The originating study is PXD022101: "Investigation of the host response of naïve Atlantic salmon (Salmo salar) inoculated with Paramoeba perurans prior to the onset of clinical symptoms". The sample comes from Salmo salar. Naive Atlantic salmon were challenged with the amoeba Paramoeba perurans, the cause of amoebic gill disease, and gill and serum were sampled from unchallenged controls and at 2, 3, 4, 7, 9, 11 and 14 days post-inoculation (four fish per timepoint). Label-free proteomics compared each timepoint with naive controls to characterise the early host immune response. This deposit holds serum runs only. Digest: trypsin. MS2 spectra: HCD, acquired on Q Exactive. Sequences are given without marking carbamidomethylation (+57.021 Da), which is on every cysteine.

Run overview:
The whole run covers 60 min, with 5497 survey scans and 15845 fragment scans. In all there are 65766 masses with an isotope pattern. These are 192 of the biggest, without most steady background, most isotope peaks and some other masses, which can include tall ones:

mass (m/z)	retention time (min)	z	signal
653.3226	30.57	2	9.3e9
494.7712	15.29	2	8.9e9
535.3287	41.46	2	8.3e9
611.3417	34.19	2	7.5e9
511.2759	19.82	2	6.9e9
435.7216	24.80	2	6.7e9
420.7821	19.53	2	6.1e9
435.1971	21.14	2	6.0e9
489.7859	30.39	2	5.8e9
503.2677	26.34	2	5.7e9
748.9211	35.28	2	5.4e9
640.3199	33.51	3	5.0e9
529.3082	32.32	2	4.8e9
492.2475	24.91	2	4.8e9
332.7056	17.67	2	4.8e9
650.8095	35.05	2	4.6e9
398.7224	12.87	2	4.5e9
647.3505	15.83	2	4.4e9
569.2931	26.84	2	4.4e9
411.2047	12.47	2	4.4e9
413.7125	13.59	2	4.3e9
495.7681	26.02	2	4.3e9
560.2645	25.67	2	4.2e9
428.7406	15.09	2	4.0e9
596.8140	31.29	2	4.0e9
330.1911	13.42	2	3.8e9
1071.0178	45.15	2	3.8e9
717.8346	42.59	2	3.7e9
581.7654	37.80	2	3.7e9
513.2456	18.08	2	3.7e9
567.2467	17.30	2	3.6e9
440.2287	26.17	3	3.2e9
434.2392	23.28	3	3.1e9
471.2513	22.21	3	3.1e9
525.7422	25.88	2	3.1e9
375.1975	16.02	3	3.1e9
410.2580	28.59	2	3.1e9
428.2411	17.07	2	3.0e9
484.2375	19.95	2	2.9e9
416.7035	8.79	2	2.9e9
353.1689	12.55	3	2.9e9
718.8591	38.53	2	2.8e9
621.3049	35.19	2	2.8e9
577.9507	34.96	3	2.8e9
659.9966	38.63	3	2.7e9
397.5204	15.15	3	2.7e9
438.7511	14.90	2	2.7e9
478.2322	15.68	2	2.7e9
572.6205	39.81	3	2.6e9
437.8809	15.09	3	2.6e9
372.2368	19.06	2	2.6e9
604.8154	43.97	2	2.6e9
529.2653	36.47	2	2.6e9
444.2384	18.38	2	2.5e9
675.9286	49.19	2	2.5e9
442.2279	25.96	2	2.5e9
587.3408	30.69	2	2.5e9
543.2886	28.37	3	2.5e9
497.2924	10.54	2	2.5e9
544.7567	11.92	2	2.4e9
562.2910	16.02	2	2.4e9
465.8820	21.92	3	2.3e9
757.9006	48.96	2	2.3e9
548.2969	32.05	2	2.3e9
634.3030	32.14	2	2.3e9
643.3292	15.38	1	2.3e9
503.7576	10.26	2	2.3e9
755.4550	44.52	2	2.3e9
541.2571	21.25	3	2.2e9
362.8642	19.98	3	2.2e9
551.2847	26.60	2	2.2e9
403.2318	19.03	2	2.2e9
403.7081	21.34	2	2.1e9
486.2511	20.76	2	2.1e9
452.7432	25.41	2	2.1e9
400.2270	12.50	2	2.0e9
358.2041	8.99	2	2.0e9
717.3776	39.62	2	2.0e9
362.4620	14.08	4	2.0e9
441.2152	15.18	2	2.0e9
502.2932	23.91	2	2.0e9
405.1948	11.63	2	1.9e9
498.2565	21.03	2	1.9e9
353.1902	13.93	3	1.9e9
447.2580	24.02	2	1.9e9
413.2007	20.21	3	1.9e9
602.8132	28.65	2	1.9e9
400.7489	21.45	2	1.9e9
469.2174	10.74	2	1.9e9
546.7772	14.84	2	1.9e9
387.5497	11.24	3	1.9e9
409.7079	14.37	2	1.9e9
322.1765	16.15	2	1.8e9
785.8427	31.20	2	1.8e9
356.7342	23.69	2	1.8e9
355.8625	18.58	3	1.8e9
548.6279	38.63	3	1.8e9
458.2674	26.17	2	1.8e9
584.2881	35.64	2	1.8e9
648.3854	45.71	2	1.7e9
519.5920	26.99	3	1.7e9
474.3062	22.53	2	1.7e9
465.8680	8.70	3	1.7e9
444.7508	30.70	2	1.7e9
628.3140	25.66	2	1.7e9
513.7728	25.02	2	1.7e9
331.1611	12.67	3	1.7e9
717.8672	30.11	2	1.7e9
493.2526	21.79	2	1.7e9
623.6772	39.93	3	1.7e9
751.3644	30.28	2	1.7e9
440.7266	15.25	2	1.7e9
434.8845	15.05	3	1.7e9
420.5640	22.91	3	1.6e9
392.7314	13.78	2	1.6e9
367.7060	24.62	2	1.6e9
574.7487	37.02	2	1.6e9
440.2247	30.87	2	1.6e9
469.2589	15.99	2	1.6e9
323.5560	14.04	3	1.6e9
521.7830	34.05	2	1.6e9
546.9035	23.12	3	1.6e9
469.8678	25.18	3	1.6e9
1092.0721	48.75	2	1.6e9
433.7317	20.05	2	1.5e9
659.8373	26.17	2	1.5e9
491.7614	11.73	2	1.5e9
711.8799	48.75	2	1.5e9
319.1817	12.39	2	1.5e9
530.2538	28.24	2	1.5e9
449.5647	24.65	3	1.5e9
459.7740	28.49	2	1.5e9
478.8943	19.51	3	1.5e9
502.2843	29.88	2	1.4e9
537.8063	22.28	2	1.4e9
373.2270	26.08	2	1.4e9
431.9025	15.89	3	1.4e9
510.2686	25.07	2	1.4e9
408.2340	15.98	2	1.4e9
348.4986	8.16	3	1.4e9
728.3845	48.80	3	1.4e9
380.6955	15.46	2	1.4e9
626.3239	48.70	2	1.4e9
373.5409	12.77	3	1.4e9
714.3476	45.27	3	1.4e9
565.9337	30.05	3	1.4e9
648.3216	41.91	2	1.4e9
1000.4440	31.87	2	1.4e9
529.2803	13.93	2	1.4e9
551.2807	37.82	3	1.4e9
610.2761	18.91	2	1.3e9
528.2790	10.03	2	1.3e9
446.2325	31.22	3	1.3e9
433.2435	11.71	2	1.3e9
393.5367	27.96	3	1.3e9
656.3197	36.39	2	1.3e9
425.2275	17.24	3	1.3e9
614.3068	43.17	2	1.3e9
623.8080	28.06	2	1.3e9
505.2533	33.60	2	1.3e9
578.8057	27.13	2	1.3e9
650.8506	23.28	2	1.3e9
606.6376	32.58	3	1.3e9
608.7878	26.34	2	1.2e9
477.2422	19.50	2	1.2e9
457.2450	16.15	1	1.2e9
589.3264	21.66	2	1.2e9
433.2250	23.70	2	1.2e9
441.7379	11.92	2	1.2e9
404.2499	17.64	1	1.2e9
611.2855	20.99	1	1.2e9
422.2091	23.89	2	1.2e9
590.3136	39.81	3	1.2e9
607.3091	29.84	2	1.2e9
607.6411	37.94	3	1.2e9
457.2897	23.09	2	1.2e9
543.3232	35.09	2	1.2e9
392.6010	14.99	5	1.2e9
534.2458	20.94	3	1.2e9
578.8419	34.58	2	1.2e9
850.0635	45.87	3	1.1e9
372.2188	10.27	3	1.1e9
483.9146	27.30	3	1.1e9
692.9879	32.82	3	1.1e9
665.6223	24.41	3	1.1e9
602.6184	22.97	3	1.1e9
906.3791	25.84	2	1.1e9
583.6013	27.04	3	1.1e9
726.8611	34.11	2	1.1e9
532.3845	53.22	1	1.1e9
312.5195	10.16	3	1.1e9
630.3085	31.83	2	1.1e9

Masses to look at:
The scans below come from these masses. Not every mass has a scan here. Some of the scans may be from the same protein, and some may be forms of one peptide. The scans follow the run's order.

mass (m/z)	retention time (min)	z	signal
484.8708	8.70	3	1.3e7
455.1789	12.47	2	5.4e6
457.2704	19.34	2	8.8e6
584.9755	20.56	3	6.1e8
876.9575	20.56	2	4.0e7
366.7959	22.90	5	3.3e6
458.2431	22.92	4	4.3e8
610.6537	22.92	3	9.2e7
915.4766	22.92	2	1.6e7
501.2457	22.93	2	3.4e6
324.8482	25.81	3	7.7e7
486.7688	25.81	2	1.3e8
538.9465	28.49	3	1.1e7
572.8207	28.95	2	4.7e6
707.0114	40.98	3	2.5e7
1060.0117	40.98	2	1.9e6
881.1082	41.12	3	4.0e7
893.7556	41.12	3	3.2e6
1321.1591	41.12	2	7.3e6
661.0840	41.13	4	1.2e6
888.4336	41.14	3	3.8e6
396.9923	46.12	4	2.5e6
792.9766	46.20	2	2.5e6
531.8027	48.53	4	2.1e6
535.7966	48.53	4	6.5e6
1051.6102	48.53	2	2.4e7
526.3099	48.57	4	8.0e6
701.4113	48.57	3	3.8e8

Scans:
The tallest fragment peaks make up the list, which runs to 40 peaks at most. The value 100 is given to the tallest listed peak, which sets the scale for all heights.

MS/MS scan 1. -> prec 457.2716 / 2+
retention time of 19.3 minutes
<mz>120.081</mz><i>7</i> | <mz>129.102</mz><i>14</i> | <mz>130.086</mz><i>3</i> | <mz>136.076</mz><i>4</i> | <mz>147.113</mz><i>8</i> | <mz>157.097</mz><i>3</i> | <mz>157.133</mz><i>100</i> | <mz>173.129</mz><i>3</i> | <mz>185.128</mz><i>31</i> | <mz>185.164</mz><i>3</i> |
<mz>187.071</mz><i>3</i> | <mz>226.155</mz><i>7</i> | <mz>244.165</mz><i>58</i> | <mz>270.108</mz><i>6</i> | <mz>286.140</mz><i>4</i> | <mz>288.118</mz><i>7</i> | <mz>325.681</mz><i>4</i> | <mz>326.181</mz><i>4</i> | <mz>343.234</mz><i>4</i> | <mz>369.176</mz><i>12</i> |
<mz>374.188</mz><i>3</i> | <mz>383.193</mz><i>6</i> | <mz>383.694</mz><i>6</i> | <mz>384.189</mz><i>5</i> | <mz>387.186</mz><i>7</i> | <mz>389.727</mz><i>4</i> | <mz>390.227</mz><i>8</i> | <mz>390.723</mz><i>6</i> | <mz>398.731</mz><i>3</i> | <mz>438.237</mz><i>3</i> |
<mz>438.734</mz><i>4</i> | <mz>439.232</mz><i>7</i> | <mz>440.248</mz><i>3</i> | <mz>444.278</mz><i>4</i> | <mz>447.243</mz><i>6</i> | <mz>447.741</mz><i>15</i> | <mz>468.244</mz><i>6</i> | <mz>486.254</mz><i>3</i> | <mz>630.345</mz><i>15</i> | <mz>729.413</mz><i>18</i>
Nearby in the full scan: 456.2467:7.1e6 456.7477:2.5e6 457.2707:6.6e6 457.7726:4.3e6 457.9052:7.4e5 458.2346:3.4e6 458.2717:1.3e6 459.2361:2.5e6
Marked peaks: {"y1-H2O": 129.102, "y1-NH3": 130.086, "y1": 147.113, "int(VG)": 157.097, "a2": 157.133, "b2": 185.128, "int(GE)": 187.071, "y2-H2O": 226.155, "y2": 244.165, "int(GET-H2O)": 270.108, "int(VGE)": 286.140, "int(GET)": 288.118, "y3": 343.234, "int(VGET)": 387.186, "y4": 444.278, "y6": 630.345, "y7": 729.413}
Peptide call: AIVGETVPK
Estimated confidence: 99%
From: Alpha-2-macroglobulin (LOC106580921, A0A1S3NRT6)

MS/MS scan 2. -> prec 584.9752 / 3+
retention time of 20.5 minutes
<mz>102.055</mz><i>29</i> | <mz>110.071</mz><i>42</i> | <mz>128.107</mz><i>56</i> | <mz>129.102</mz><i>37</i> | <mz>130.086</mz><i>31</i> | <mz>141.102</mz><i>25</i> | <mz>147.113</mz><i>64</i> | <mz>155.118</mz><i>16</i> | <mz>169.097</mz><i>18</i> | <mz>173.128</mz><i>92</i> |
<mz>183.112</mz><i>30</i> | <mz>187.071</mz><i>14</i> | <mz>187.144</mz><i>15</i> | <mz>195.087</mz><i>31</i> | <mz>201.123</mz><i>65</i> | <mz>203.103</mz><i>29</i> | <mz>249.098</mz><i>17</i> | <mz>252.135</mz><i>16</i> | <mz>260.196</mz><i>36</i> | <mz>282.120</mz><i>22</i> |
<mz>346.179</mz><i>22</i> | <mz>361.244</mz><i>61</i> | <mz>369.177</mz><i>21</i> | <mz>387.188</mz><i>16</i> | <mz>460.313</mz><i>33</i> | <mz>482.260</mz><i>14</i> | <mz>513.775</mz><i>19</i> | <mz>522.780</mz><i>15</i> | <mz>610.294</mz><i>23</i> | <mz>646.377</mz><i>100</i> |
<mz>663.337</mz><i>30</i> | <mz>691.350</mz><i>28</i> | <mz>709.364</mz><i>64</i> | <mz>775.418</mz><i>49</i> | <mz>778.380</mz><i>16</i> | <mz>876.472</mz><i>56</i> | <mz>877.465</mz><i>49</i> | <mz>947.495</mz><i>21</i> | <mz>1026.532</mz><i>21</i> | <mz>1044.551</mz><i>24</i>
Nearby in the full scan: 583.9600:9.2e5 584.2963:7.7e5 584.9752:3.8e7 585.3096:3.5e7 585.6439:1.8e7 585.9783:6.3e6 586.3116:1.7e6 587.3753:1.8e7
Marked peaks: {"imm(E)": 102.055, "imm(H)": 110.071, "y1-H2O": 129.102, "y1-NH3": 130.086, "int(PA-CO)": 141.102, "y1": 147.113, "int(PA)": 169.097, "a2": 173.128, "b2-H2O": 183.112, "int(EG)": 187.071, "int(HG)": 195.087, "b2": 201.123, "y2": 260.196, "int(HGS)": 282.120, "b7-H2O++": 346.179, "y3": 361.244, "int(GEVT)": 387.188, "y4": 460.313, "y10-H2O++": 513.775, "y10++": 522.780, "y6": 646.377, "y13++": 663.337, "b7-H2O": 691.350, "b7": 709.364, "y7": 775.418, "y8": 876.472, "y9": 947.495, "y10": 1044.551}
Peptide call: VTVQHGSPATEGEVTLK
Estimated confidence: 99%
From: Alpha-2-macroglobulin (LOC106580921, A0A1S3NRT6)

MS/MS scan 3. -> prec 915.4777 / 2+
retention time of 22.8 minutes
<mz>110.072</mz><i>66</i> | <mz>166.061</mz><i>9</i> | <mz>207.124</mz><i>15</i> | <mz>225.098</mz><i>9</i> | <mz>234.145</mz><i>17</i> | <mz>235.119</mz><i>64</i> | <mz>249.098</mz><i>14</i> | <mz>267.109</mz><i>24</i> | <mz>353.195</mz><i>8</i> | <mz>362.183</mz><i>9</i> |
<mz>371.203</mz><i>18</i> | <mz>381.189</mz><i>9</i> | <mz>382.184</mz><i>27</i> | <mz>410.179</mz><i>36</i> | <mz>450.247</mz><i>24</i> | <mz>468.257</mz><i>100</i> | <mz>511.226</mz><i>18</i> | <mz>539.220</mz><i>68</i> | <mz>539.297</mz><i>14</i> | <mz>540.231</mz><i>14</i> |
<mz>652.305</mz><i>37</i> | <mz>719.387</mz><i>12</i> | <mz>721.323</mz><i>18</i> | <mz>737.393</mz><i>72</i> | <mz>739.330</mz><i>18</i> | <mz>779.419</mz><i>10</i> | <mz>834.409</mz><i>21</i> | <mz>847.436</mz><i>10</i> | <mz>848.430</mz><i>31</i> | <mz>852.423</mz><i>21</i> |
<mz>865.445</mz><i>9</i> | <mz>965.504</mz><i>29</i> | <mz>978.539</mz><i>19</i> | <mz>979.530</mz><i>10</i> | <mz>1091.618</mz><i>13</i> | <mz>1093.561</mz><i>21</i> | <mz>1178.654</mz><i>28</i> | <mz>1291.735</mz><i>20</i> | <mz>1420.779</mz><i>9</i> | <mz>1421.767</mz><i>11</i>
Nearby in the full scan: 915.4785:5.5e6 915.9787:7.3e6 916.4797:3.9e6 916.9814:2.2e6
Marked peaks: {"imm(H)": 110.072, "int(PH-CO)": 207.124, "int(HS)": 225.098, "y2": 234.145, "int(PH)": 235.119, "int(HE-H2O)": 249.098, "int(HE)": 267.109, "y3-H2O": 353.195, "y3": 371.203, "a4": 382.184, "b4": 410.179, "y4-H2O": 450.247, "y4": 468.257, "a5": 511.226, "b5": 539.220, "y5": 539.297, "b6": 652.305, "y7-H2O": 719.387, "b7-H2O": 721.323, "y7": 737.393, "b7": 739.330, "y14++": 779.419, "b8-H2O": 834.409, "y8-H2O": 847.436, "y8-NH3": 848.430, "b8": 852.423, "y8": 865.445, "b9": 965.504, "y9": 978.539, "y10": 1091.618, "b10": 1093.561, "y11": 1178.654, "y12": 1291.735, "y13": 1420.779}
Peptide call: SGQHELSLIQPTAPHSK
Estimated confidence: 99%
From: Alpha-2-macroglobulin (LOC106580921, A0A1S3NRT6)

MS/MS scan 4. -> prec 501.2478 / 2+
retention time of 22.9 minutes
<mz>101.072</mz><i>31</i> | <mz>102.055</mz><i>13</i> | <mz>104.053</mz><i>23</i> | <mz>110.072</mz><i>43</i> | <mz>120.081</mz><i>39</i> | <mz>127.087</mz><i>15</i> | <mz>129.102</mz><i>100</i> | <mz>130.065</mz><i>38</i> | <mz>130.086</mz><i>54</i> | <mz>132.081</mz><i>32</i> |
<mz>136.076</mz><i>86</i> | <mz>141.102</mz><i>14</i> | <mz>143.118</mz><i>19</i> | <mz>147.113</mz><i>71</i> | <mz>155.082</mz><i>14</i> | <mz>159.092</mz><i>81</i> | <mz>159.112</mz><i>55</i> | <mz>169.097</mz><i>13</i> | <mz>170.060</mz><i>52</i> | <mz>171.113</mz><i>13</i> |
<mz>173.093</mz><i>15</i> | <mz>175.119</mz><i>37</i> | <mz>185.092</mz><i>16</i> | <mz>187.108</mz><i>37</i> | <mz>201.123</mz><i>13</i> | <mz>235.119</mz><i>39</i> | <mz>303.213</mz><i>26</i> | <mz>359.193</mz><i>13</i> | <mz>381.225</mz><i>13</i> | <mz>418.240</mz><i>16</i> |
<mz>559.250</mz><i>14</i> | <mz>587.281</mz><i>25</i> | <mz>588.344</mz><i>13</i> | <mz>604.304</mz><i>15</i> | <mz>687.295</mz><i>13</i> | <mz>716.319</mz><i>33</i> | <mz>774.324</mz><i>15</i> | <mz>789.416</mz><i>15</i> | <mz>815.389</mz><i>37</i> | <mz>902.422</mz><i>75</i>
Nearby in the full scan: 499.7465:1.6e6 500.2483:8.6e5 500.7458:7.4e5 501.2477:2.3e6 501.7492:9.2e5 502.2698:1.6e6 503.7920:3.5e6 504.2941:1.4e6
Marked peaks: {"imm(F)": 120.081, "y1-H2O": 129.102, "y1-NH3": 130.086, "y1": 147.113, "a2": 159.112, "b2-H2O": 169.097, "b2": 187.108, "y6": 716.319, "y7": 815.389, "y8": 902.422}
Peptide call: VSVEFSPSK and a sodium ion in place of a proton (+21.982 Da), position not fixed by the fragments
Estimated confidence: 90%
From: Alpha-2-macroglobulin (LOC106580921, A0A1S3NRT6)

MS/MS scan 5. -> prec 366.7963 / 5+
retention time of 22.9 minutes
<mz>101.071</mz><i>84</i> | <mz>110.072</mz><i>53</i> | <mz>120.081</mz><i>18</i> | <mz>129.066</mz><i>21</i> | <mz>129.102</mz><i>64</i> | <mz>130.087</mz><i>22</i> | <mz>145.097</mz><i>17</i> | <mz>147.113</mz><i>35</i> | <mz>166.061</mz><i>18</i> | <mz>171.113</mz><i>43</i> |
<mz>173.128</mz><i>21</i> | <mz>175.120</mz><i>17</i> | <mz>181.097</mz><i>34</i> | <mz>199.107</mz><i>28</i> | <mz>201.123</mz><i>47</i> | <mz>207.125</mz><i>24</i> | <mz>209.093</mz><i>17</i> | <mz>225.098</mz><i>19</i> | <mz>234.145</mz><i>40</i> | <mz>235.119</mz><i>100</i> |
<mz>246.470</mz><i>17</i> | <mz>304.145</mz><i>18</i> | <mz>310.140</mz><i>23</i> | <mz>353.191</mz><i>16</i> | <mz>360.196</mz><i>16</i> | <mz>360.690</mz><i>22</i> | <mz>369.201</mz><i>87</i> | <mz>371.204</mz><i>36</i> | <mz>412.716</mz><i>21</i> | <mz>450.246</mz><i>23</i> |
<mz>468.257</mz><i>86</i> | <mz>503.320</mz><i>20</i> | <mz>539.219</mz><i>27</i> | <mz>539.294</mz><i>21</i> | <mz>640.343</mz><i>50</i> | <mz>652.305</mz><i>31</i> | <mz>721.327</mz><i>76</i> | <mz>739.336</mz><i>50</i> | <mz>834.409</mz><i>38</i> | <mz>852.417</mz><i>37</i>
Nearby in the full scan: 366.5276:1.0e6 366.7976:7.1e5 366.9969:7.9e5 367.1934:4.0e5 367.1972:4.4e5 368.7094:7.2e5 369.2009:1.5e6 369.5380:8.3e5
The same neutral mass as scan 3, in a different charge state and at about the same time. The peaks in common include that scan's b5, b6, b7, b8, y2, y3, y4 and y5.
Marked peaks: {"imm(Q)": 101.071, "imm(H)": 110.072, "y1-H2O": 129.102, "y1-NH3": 130.087, "y1": 147.113, "int(PT-CO)": 171.113, "int(LS-CO)": 173.128, "int(PT-H2O)": 181.097, "int(PT)": 199.107, "int(LS)": 201.123, "int(PH-CO)": 207.125, "int(HS)": 225.098, "y2": 234.145, "int(PH)": 235.119, "y7+++": 246.470, "y3-H2O": 353.191, "y7-H2O++": 360.196, "y7-NH3++": 360.690, "y7++": 369.201, "y3": 371.204, "y4-H2O": 450.246, "y4": 468.257, "b5": 539.219, "y5": 539.294, "y6": 640.343, "b6": 652.305, "b7-H2O": 721.327, "b7": 739.336, "b8-H2O": 834.409, "b8": 852.417}
Peptide call: SGQHELSLIQPTAPHSK
Estimated confidence: 99%
From: Alpha-2-macroglobulin (LOC106580921, A0A1S3NRT6)

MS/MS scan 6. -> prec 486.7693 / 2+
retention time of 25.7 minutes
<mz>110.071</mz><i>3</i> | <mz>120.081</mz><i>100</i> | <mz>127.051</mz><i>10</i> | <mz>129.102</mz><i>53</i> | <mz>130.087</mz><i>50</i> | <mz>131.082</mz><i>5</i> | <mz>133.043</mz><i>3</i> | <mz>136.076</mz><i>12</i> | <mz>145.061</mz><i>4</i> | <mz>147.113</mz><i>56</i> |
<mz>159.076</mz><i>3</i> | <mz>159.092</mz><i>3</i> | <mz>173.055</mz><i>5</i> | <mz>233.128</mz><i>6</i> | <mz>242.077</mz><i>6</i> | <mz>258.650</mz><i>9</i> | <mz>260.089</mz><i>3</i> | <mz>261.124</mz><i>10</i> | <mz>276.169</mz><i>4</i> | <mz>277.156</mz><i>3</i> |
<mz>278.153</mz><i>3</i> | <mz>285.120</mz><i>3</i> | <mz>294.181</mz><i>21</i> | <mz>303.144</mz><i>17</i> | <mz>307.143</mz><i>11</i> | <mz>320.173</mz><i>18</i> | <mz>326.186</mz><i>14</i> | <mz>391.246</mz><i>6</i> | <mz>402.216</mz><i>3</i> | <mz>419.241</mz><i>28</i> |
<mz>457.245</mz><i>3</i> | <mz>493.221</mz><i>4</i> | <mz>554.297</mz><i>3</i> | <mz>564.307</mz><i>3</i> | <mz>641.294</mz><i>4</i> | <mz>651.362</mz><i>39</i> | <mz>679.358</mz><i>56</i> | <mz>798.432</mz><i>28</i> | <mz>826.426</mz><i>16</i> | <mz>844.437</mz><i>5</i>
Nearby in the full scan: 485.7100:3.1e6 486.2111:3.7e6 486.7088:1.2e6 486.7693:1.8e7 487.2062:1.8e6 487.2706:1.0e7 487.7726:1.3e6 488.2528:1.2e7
Marked peaks: {"imm(F)": 120.081, "y1-H2O": 129.102, "y1-NH3": 130.087, "imm(Y)": 136.076, "y1": 147.113, "int(PY-CO)": 233.128, "b4++": 258.650, "int(PY)": 261.124, "y2-H2O": 276.169, "y2-NH3": 277.156, "y2": 294.181, "b2-NH3": 303.144, "b2": 320.173, "a3": 391.246, "b3-NH3": 402.216, "b3": 419.241, "y3": 457.245, "y4": 554.297, "a5": 651.362, "b5": 679.358, "a6": 798.432, "b6": 826.426}
Peptide call: YRVPYFK
Estimated confidence: 99%
From: Alpha-2-macroglobulin (LOC106580921, A0A1S3NRT6)

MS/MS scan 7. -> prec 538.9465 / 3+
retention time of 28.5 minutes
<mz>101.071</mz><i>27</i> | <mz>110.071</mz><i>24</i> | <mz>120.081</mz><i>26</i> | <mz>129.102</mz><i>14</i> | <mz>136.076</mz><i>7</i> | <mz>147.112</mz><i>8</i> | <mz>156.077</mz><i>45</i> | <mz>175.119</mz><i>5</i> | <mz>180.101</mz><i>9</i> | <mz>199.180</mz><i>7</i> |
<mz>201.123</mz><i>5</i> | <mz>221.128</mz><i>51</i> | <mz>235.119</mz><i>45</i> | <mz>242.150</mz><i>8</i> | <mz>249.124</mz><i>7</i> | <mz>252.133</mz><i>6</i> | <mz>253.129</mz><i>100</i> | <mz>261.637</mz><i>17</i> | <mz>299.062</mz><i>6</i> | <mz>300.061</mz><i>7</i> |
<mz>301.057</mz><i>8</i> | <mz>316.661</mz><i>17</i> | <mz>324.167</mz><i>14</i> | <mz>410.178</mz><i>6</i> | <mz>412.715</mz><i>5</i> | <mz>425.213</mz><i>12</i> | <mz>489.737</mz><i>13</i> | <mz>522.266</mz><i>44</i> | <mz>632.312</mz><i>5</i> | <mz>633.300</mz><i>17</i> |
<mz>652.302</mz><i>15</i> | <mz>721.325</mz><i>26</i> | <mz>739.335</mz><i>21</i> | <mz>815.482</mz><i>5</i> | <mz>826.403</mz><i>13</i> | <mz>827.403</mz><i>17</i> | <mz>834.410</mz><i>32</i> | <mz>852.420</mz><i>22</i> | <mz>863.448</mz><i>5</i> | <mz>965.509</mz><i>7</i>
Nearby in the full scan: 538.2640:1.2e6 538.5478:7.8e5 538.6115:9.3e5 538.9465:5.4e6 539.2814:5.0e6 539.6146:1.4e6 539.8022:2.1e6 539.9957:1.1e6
Compared with scan 3, the neutral mass is about 215.12 Da lighter. Recurring here: scan 3's b4, b6, b7, b8 and b9. Shifted by that mass: scan 3's y3 to 156.077 (y1 here), y4 to 253.129 (y2 here), y5 to 324.167 (y3 here), y7 to 522.266 (y5 here).
Marked peaks: {"imm(Q)": 101.071, "imm(H)": 110.071, "y1": 156.077, "int(LS)": 201.123, "y2-H2O": 235.119, "int(IQ)": 242.150, "y2": 253.129, "y5++": 261.637, "y6-H2O++": 316.661, "y3": 324.167, "b4": 410.178, "y4": 425.213, "y5": 522.266, "y6-H2O": 632.312, "y6-NH3": 633.300, "b6": 652.302, "b7-H2O": 721.325, "b7": 739.335, "b8-H2O": 834.410, "b8": 852.420, "b9": 965.509}
Peptide call: SGQHELSLIQPTAPH
Estimated confidence: 99%
From: Alpha-2-macroglobulin (LOC106580921, A0A1S3NRT6)

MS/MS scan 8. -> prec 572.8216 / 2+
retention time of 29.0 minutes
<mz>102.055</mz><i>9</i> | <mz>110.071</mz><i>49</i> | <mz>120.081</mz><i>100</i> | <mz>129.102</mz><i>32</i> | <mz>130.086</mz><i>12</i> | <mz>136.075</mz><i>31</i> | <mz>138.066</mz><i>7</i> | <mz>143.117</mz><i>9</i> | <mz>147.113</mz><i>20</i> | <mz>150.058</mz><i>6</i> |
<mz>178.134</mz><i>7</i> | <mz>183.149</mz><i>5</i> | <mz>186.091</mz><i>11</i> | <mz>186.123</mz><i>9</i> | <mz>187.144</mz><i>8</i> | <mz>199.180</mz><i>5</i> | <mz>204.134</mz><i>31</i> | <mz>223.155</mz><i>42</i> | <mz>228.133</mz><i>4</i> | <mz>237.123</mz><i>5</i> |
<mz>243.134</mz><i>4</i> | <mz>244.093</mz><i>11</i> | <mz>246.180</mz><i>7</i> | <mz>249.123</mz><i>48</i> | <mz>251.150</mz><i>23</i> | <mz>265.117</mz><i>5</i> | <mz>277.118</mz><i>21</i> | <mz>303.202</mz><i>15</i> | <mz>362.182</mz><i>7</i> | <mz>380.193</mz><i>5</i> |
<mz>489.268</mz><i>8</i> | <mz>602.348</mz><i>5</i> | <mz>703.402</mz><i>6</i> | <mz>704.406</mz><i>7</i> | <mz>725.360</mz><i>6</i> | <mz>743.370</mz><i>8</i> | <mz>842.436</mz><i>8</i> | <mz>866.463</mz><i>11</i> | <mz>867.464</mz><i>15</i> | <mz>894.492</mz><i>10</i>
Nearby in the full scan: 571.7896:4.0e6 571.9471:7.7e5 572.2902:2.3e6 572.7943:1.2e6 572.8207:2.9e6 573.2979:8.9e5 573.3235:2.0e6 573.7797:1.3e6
Marked peaks: {"imm(E)": 102.055, "imm(H)": 110.071, "y1-H2O": 129.102, "y1-NH3": 130.086, "imm(Y)": 136.075, "y1": 147.113, "y2-H2O": 186.123, "y2": 204.134, "a2": 223.155, "int(IE)": 243.134, "b2": 251.150, "y3": 303.202, "b3-H2O": 362.182, "b3": 380.193, "b6-H2O": 725.360, "b6": 743.370, "b7": 842.436, "y8": 894.492}
Peptide call: HIELSYVVGK
Estimated confidence: 99%
From: Alpha-2-macroglobulin (LOC106580921, A0A1S3NRT6)
Apparently also in the isolation window: FEYTINEVK [z=2] - y2 246.180, b2 277.118, y4 489.268, y5 602.348, y6 703.402, y7 866.463

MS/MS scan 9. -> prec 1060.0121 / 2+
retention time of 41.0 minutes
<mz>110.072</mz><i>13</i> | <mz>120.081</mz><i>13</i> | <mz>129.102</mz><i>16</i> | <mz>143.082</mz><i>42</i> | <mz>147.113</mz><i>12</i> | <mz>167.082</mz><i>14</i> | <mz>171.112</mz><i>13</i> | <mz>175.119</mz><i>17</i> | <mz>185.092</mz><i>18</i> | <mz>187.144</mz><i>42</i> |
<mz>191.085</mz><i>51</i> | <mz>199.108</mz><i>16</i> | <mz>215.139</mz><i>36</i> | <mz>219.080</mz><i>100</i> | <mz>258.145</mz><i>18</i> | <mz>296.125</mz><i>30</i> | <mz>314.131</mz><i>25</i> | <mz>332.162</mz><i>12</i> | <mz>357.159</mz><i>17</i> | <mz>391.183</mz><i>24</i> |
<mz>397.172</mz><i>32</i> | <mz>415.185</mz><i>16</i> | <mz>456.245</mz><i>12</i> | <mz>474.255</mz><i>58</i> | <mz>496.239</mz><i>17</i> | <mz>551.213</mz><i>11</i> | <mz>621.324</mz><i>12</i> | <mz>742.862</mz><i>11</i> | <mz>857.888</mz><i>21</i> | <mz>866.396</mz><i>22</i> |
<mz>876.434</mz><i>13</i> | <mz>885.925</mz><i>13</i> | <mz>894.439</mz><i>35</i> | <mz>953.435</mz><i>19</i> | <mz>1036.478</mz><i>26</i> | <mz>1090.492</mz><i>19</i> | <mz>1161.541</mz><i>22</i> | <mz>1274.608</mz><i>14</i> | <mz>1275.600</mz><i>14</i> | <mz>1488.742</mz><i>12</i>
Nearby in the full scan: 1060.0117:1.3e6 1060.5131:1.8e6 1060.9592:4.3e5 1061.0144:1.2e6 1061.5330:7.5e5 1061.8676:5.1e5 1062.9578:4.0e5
Marked peaks: {"imm(H)": 110.072, "imm(F)": 120.081, "y1-H2O": 129.102, "y1": 147.113, "int(PS-H2O)": 167.082, "int(PT-CO)": 171.112, "int(PS)": 185.092, "a2": 191.085, "int(PT)": 199.108, "b2": 219.080, "y2-H2O": 258.145, "int(PSE-H2O)": 296.125, "int(PSE)": 314.131, "b3": 332.162, "y4-H2O": 456.245, "y4": 474.255, "y5": 621.324, "y7": 866.396, "y16-NH3++": 885.925, "y16++": 894.439, "y8": 953.435, "y9": 1090.492, "y10": 1161.541, "y11": 1274.608}
Peptide call: SMLPSETVIAHSMNFPTEK
Estimated confidence: 99%
From: Alpha-2-macroglobulin (LOC106580921, A0A1S3NRT6)

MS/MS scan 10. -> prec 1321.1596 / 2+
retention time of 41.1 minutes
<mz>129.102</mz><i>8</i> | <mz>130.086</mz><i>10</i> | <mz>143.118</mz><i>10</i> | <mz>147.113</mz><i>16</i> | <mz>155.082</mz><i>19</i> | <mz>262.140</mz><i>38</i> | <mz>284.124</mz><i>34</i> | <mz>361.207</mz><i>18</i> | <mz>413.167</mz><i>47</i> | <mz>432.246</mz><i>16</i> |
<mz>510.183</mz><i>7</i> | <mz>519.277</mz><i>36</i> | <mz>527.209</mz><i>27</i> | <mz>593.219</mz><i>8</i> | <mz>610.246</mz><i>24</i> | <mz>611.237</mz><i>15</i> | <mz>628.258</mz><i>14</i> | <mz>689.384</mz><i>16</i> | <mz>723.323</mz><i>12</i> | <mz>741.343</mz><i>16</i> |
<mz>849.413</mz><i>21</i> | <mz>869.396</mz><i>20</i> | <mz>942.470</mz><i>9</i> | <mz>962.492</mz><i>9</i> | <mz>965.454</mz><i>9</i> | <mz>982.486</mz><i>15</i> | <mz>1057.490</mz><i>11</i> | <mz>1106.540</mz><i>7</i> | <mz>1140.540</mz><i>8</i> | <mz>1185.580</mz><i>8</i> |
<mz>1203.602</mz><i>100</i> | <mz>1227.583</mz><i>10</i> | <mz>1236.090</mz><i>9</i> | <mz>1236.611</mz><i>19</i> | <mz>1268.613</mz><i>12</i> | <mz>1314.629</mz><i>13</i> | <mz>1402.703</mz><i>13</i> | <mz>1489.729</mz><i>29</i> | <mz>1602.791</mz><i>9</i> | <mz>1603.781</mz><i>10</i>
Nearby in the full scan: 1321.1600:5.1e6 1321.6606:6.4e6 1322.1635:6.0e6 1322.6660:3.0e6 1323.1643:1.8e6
Marked peaks: {"y1-H2O": 129.102, "y1-NH3": 130.086, "a2": 143.118, "y1": 147.113, "int(PG)": 155.082, "y2": 262.140, "int(PGE)": 284.124, "y3": 361.207, "int(PGEE)": 413.167, "y4": 432.246, "y5": 519.277, "int(PGEEN)": 527.209, "int(PGEENT)": 628.258, "y7": 689.384, "y8": 849.413, "y9": 962.492, "y11": 1106.540, "y12-H2O": 1185.580, "y12": 1203.602, "y24-NH3++": 1227.583, "y13-NH3": 1314.629, "y14": 1402.703, "y15": 1489.729}
Peptide call: AVPGEENTLQLSAQPGSLCGLSAVDK
Estimated confidence: 99%
From: Alpha-2-macroglobulin (LOC106580921, A0A1S3NRT6)

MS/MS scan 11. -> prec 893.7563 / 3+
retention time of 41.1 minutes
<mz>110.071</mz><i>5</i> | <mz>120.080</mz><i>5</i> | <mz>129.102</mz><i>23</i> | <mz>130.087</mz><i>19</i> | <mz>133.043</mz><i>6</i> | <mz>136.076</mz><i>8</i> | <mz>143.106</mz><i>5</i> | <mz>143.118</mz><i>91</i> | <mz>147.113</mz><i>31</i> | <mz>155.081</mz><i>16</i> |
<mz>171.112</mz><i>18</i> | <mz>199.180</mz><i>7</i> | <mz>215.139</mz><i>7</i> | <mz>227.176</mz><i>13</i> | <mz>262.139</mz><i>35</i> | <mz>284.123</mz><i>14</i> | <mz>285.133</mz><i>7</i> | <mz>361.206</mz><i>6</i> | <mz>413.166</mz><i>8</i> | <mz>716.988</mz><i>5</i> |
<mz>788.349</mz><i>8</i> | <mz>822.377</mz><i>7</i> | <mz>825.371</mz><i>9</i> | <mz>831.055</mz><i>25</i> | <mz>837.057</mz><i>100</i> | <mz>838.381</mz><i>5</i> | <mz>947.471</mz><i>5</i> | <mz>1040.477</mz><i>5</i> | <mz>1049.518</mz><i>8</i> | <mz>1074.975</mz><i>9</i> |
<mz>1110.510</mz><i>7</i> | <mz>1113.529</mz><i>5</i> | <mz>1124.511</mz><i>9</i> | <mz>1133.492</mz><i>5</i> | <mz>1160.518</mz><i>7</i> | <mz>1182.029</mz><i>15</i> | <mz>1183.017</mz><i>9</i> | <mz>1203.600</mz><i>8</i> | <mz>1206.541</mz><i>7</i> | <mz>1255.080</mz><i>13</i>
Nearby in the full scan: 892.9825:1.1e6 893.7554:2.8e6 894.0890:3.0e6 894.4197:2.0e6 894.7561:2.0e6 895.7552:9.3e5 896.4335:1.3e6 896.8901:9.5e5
Marked peaks: {"y1-H2O": 129.102, "y1-NH3": 130.087, "imm(C(cam))": 133.043, "a2": 143.118, "y1": 147.113, "int(PG)": 155.081, "b2": 171.112, "int(TL)": 215.139, "y2": 262.139, "int(PGE)": 284.123, "y3": 361.206, "y24+++": 837.057, "y10": 1049.518, "y21++": 1113.529, "y12": 1203.600, "y23++": 1206.541, "y24++": 1255.080}
Peptide call: AVPGEENTLQLSAQPGSLCGLSAVDK + a calcium ion in place of two protons (+37.947 Da) (site open)
Estimated confidence: 40%
From: Alpha-2-macroglobulin (LOC106580921, A0A1S3NRT6), if the peptide is right

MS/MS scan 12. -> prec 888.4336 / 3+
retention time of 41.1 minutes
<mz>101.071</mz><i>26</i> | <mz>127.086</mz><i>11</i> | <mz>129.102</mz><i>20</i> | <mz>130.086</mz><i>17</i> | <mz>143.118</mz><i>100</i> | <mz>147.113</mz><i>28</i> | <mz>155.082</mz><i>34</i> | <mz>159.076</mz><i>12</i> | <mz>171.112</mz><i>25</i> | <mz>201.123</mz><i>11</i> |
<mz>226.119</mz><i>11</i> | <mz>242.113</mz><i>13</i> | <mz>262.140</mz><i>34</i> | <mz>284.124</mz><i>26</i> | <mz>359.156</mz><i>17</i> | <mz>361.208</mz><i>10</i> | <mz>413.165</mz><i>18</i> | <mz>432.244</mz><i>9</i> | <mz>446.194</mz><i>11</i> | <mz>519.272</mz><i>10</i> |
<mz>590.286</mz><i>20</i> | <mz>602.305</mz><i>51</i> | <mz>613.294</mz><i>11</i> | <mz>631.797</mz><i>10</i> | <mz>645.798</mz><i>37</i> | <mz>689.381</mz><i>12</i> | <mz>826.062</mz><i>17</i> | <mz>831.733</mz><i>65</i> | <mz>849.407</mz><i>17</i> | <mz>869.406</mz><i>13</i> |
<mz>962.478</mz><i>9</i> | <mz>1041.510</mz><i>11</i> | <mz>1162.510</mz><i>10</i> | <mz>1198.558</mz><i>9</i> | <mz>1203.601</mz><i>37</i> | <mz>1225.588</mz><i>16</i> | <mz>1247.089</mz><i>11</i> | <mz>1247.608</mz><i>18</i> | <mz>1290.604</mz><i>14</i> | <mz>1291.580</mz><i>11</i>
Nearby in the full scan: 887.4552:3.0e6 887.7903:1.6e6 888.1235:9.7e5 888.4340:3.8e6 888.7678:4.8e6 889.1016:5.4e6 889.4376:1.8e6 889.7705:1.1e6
Marked peaks: {"imm(Q)": 101.071, "int(PG-CO)": 127.086, "y1-H2O": 129.102, "y1-NH3": 130.086, "a2": 143.118, "y1": 147.113, "int(PG)": 155.082, "int(SA)": 159.076, "b2": 171.112, "int(LS)": 201.123, "int(QP)": 226.119, "int(PGS)": 242.113, "y2": 262.140, "int(PGE)": 284.124, "y3": 361.208, "y4": 432.244, "y5": 519.272, "y12++": 602.305, "y7": 689.381, "y24+++": 831.733, "y8": 849.407, "y23++": 1198.558, "y12": 1203.601, "y24++": 1247.089}
Peptide call: AVPGEENTLQLSAQPGSLCGLSAVDK with a sodium ion in place of a proton (+21.982 Da) (unlocalised)
Estimated confidence: 40%
From: Alpha-2-macroglobulin (LOC106580921, A0A1S3NRT6), if the peptide is right

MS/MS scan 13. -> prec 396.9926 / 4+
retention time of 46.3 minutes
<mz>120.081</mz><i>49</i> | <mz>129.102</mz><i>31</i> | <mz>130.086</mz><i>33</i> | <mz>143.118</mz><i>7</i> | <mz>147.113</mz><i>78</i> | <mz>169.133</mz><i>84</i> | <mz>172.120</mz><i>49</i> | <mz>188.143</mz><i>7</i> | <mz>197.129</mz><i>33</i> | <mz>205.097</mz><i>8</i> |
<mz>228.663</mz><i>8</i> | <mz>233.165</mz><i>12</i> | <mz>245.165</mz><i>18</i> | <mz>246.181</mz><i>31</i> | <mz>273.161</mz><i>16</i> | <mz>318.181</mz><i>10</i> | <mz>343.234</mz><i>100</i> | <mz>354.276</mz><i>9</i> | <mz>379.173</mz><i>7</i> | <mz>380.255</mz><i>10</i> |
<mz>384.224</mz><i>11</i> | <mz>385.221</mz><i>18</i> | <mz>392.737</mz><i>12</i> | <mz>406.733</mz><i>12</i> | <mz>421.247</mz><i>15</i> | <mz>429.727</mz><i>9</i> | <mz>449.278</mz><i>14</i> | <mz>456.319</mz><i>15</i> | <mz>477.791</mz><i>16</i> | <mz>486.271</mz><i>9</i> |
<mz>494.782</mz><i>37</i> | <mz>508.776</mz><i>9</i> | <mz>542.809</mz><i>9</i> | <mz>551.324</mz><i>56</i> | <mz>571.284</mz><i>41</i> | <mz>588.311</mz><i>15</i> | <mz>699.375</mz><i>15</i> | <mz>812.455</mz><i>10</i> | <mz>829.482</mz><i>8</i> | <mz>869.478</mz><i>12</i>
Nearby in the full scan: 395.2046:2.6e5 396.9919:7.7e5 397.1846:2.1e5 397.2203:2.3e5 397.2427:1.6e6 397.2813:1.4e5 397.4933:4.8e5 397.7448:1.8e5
Marked peaks: {"imm(F)": 120.081, "y1-H2O": 129.102, "y1-NH3": 130.086, "y1": 147.113, "int(PV-CO)": 169.133, "y3++": 172.120, "int(PV)": 197.129, "int(FG)": 205.097, "y4++": 228.663, "y2": 246.181, "int(IFG)": 318.181, "y3": 343.234, "b3": 385.221, "prec-NH3++++": 392.737, "b7++": 406.733, "y4": 456.319, "b9++": 508.776, "b5": 571.284, "b6": 699.375, "b7": 812.455}
Peptide call: RLDADKIFGLLPVK
Estimated confidence: 99%
From: Alpha-2-macroglobulin (LOC106580921, A0A1S3NRT6)

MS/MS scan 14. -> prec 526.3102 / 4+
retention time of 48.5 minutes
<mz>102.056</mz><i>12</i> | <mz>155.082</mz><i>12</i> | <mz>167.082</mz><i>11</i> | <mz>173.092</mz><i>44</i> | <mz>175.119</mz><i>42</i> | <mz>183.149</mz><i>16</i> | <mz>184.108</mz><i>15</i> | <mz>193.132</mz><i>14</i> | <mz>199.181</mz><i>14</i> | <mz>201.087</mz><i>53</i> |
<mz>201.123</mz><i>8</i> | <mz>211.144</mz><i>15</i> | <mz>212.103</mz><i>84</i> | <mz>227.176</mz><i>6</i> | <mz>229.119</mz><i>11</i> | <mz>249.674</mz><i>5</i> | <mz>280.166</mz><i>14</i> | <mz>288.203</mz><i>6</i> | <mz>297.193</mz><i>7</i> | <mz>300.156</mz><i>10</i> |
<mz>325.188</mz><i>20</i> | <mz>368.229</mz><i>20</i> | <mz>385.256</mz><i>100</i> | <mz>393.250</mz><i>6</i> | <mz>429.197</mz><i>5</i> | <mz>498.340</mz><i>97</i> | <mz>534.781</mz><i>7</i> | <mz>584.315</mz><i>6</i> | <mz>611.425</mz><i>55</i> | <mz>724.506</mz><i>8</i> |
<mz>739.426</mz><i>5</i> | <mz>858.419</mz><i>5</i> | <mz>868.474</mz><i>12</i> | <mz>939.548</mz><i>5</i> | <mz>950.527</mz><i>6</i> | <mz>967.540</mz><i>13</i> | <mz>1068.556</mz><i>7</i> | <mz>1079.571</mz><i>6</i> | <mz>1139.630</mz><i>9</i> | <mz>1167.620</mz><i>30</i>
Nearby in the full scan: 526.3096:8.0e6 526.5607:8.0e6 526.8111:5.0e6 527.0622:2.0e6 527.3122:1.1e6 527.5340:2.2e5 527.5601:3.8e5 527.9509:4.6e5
Marked peaks: {"imm(E)": 102.056, "a2": 173.092, "y1": 175.119, "int(PL-CO)": 183.149, "int(PN-CO)": 184.108, "y3++": 193.132, "int(II-CO)": 199.181, "b2": 201.087, "int(EV-CO)": 201.123, "int(PL)": 211.144, "int(PN)": 212.103, "int(II)": 227.176, "int(EV)": 229.119, "y4++": 249.674, "y2": 288.203, "b3": 300.156, "int(PNI)": 325.188, "y3-NH3": 368.229, "y3": 385.256, "b4": 429.197, "y4": 498.340, "b9++": 534.781, "b10++": 584.315, "y5": 611.425, "y6": 724.506, "b7": 858.419, "b9": 1068.556, "a10": 1139.630, "b10": 1167.620}
Peptide call: AEVELCRPLVPNIIIPIR
Estimated confidence: 99%
From: Alpha-2-macroglobulin (LOC106580921, A0A1S3NRT6)

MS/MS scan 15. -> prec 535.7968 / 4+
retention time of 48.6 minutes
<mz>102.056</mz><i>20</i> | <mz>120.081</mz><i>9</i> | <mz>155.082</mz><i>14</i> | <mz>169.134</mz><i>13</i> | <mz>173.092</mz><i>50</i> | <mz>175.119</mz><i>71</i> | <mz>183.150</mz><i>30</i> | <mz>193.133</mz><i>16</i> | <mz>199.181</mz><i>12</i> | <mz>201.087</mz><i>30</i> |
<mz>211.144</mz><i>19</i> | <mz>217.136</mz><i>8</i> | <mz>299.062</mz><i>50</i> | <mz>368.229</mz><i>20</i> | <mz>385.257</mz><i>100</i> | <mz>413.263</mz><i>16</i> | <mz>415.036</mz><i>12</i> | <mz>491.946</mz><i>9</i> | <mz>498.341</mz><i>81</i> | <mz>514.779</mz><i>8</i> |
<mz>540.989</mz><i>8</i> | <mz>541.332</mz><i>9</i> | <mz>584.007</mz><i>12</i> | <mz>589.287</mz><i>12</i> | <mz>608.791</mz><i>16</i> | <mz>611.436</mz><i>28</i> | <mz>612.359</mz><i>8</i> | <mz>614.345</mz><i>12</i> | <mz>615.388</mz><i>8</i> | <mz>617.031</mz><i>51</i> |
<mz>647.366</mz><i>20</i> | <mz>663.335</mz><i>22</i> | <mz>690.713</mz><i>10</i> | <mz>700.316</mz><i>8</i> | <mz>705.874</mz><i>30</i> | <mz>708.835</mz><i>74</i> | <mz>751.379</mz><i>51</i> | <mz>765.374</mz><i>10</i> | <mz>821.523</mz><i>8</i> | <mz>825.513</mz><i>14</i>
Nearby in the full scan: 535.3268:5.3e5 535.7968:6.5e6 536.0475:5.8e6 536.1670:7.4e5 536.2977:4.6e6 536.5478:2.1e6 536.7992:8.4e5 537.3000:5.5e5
Marked peaks: {"imm(E)": 102.056, "a2": 173.092, "y1": 175.119, "int(PL-CO)": 183.150, "y3++": 193.133, "b2": 201.087, "int(PL)": 211.144, "y3-NH3": 368.229, "y3": 385.257, "y4": 498.341, "y15+++": 614.345, "y16+++": 647.366, "b12-NH3++": 700.316, "b12++": 708.835, "b13++": 765.374, "y7-NH3": 821.523}
Peptide call: AEVELCRPLVPNIIIPIR + a calcium ion in place of two protons (+37.947 Da) (site open)
Estimated confidence: 40%
From: Alpha-2-macroglobulin (LOC106580921, A0A1S3NRT6), if the peptide is right

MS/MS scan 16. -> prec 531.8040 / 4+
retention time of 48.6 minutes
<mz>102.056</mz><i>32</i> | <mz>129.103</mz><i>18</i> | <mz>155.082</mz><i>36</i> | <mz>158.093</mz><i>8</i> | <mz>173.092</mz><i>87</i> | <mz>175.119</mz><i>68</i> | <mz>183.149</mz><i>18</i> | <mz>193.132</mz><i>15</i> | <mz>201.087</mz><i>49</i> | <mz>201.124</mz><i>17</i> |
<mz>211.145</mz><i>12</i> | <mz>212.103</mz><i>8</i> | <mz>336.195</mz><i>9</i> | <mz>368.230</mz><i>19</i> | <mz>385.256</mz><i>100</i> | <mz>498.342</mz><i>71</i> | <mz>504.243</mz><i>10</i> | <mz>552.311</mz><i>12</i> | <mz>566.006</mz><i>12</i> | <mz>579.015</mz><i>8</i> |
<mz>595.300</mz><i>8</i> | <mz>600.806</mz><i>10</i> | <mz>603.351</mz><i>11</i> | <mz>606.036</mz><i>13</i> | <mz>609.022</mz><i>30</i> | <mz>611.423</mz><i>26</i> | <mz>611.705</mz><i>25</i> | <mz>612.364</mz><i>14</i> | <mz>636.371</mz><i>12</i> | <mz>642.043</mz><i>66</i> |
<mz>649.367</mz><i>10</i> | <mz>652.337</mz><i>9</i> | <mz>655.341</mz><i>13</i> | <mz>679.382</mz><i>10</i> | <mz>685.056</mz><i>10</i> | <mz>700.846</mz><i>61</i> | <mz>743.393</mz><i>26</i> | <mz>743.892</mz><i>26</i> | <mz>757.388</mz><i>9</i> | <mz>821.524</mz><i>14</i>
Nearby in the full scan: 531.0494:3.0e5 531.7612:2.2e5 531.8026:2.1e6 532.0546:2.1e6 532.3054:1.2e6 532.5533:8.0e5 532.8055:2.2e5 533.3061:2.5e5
Relative to scan 14, the neutral mass is about 21.98 Da heavier. The peaks in common include that scan's b2, y1, y3, y3++, y4 and y5. Shifted by that mass, divided by the ion's charge: scan 14's b10++ to 595.300.
Marked peaks: {"imm(E)": 102.056, "y1-NH3": 158.093, "a2": 173.092, "y1": 175.119, "int(PL-CO)": 183.149, "y3++": 193.132, "b2": 201.087, "int(PL)": 211.145, "int(PN)": 212.103, "y3-NH3": 368.230, "y3": 385.256, "y4": 498.342, "b10++": 595.300, "y15+++": 609.022, "y5": 611.423, "y16+++": 642.043, "y17+++": 685.056, "b12++": 700.846, "b13++": 757.388, "y7-NH3": 821.524}
Peptide call: AEVELCRPLVPNIIIPIR plus a sodium ion in place of a proton (+21.982 Da), site not determined
Estimated confidence: 90%
From: Alpha-2-macroglobulin (LOC106580921, A0A1S3NRT6)

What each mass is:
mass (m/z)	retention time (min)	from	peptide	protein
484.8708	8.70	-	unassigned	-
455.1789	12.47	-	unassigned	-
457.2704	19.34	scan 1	AIVGETVPK	Alpha-2-macroglobulin (A0A1S3NRT6)
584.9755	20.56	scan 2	VTVQHGSPATEGEVTLK	Alpha-2-macroglobulin (A0A1S3NRT6)
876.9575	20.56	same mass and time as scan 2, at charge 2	VTVQHGSPATEGEVTLK	Alpha-2-macroglobulin (A0A1S3NRT6)
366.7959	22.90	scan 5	SGQHELSLIQPTAPHSK	Alpha-2-macroglobulin (A0A1S3NRT6)
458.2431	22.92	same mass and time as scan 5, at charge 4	SGQHELSLIQPTAPHSK	Alpha-2-macroglobulin (A0A1S3NRT6)
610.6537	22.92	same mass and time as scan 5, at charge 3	SGQHELSLIQPTAPHSK	Alpha-2-macroglobulin (A0A1S3NRT6)
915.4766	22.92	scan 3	SGQHELSLIQPTAPHSK	Alpha-2-macroglobulin (A0A1S3NRT6)
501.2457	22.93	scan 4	VSVEFSPSK, carrying a sodium ion in place of a proton (+21.982 Da) at an undetermined site	Alpha-2-macroglobulin (A0A1S3NRT6)
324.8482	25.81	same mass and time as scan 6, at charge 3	YRVPYFK	Alpha-2-macroglobulin (A0A1S3NRT6)
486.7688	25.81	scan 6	YRVPYFK	Alpha-2-macroglobulin (A0A1S3NRT6)
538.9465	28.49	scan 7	SGQHELSLIQPTAPH	Alpha-2-macroglobulin (A0A1S3NRT6)
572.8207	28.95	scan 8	HIELSYVVGK	Alpha-2-macroglobulin (A0A1S3NRT6)
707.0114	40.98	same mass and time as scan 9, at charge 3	SMLPSETVIAHSMNFPTEK	Alpha-2-macroglobulin (A0A1S3NRT6)
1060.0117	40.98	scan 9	SMLPSETVIAHSMNFPTEK	Alpha-2-macroglobulin (A0A1S3NRT6)
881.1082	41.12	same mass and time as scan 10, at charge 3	AVPGEENTLQLSAQPGSLCGLSAVDK	Alpha-2-macroglobulin (A0A1S3NRT6)
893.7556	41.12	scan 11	AVPGEENTLQLSAQPGSLCGLSAVDK and a calcium ion in place of two protons (+37.947 Da), position not fixed by the fragments (only a guess)	Alpha-2-macroglobulin (A0A1S3NRT6), if the peptide is right
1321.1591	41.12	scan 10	AVPGEENTLQLSAQPGSLCGLSAVDK	Alpha-2-macroglobulin (A0A1S3NRT6)
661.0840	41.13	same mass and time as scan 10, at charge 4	AVPGEENTLQLSAQPGSLCGLSAVDK	Alpha-2-macroglobulin (A0A1S3NRT6)
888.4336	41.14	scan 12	AVPGEENTLQLSAQPGSLCGLSAVDK plus a sodium ion in place of a proton (+21.982 Da), site not determined (only a guess)	Alpha-2-macroglobulin (A0A1S3NRT6), if the peptide is right
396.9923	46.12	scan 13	RLDADKIFGLLPVK	Alpha-2-macroglobulin (A0A1S3NRT6)
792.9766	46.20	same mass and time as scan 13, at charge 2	RLDADKIFGLLPVK	Alpha-2-macroglobulin (A0A1S3NRT6)
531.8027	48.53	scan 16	AEVELCRPLVPNIIIPIR and a sodium ion in place of a proton (+21.982 Da), position not fixed by the fragments	Alpha-2-macroglobulin (A0A1S3NRT6)
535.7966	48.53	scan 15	AEVELCRPLVPNIIIPIR with a calcium ion in place of two protons (+37.947 Da) (unlocalised) (only a guess)	Alpha-2-macroglobulin (A0A1S3NRT6), if the peptide is right
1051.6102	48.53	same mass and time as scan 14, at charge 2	AEVELCRPLVPNIIIPIR	Alpha-2-macroglobulin (A0A1S3NRT6)
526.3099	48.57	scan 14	AEVELCRPLVPNIIIPIR	Alpha-2-macroglobulin (A0A1S3NRT6)
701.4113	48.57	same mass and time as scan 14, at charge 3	AEVELCRPLVPNIIIPIR	Alpha-2-macroglobulin (A0A1S3NRT6)

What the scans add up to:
- Scans 1, 2, 3, 4, 5, 6, 7, 8, 9, 10, 13, 14 and 16: 11 peptides of Alpha-2-macroglobulin (LOC106580921, A0A1S3NRT6). These scans cover residues 261-278, 349-358, 446-469, 496-504, 527-543, 560-578, 584-618 and 628-641 of its 1461 residues. Scans 11, 12 and 15 may belong here too.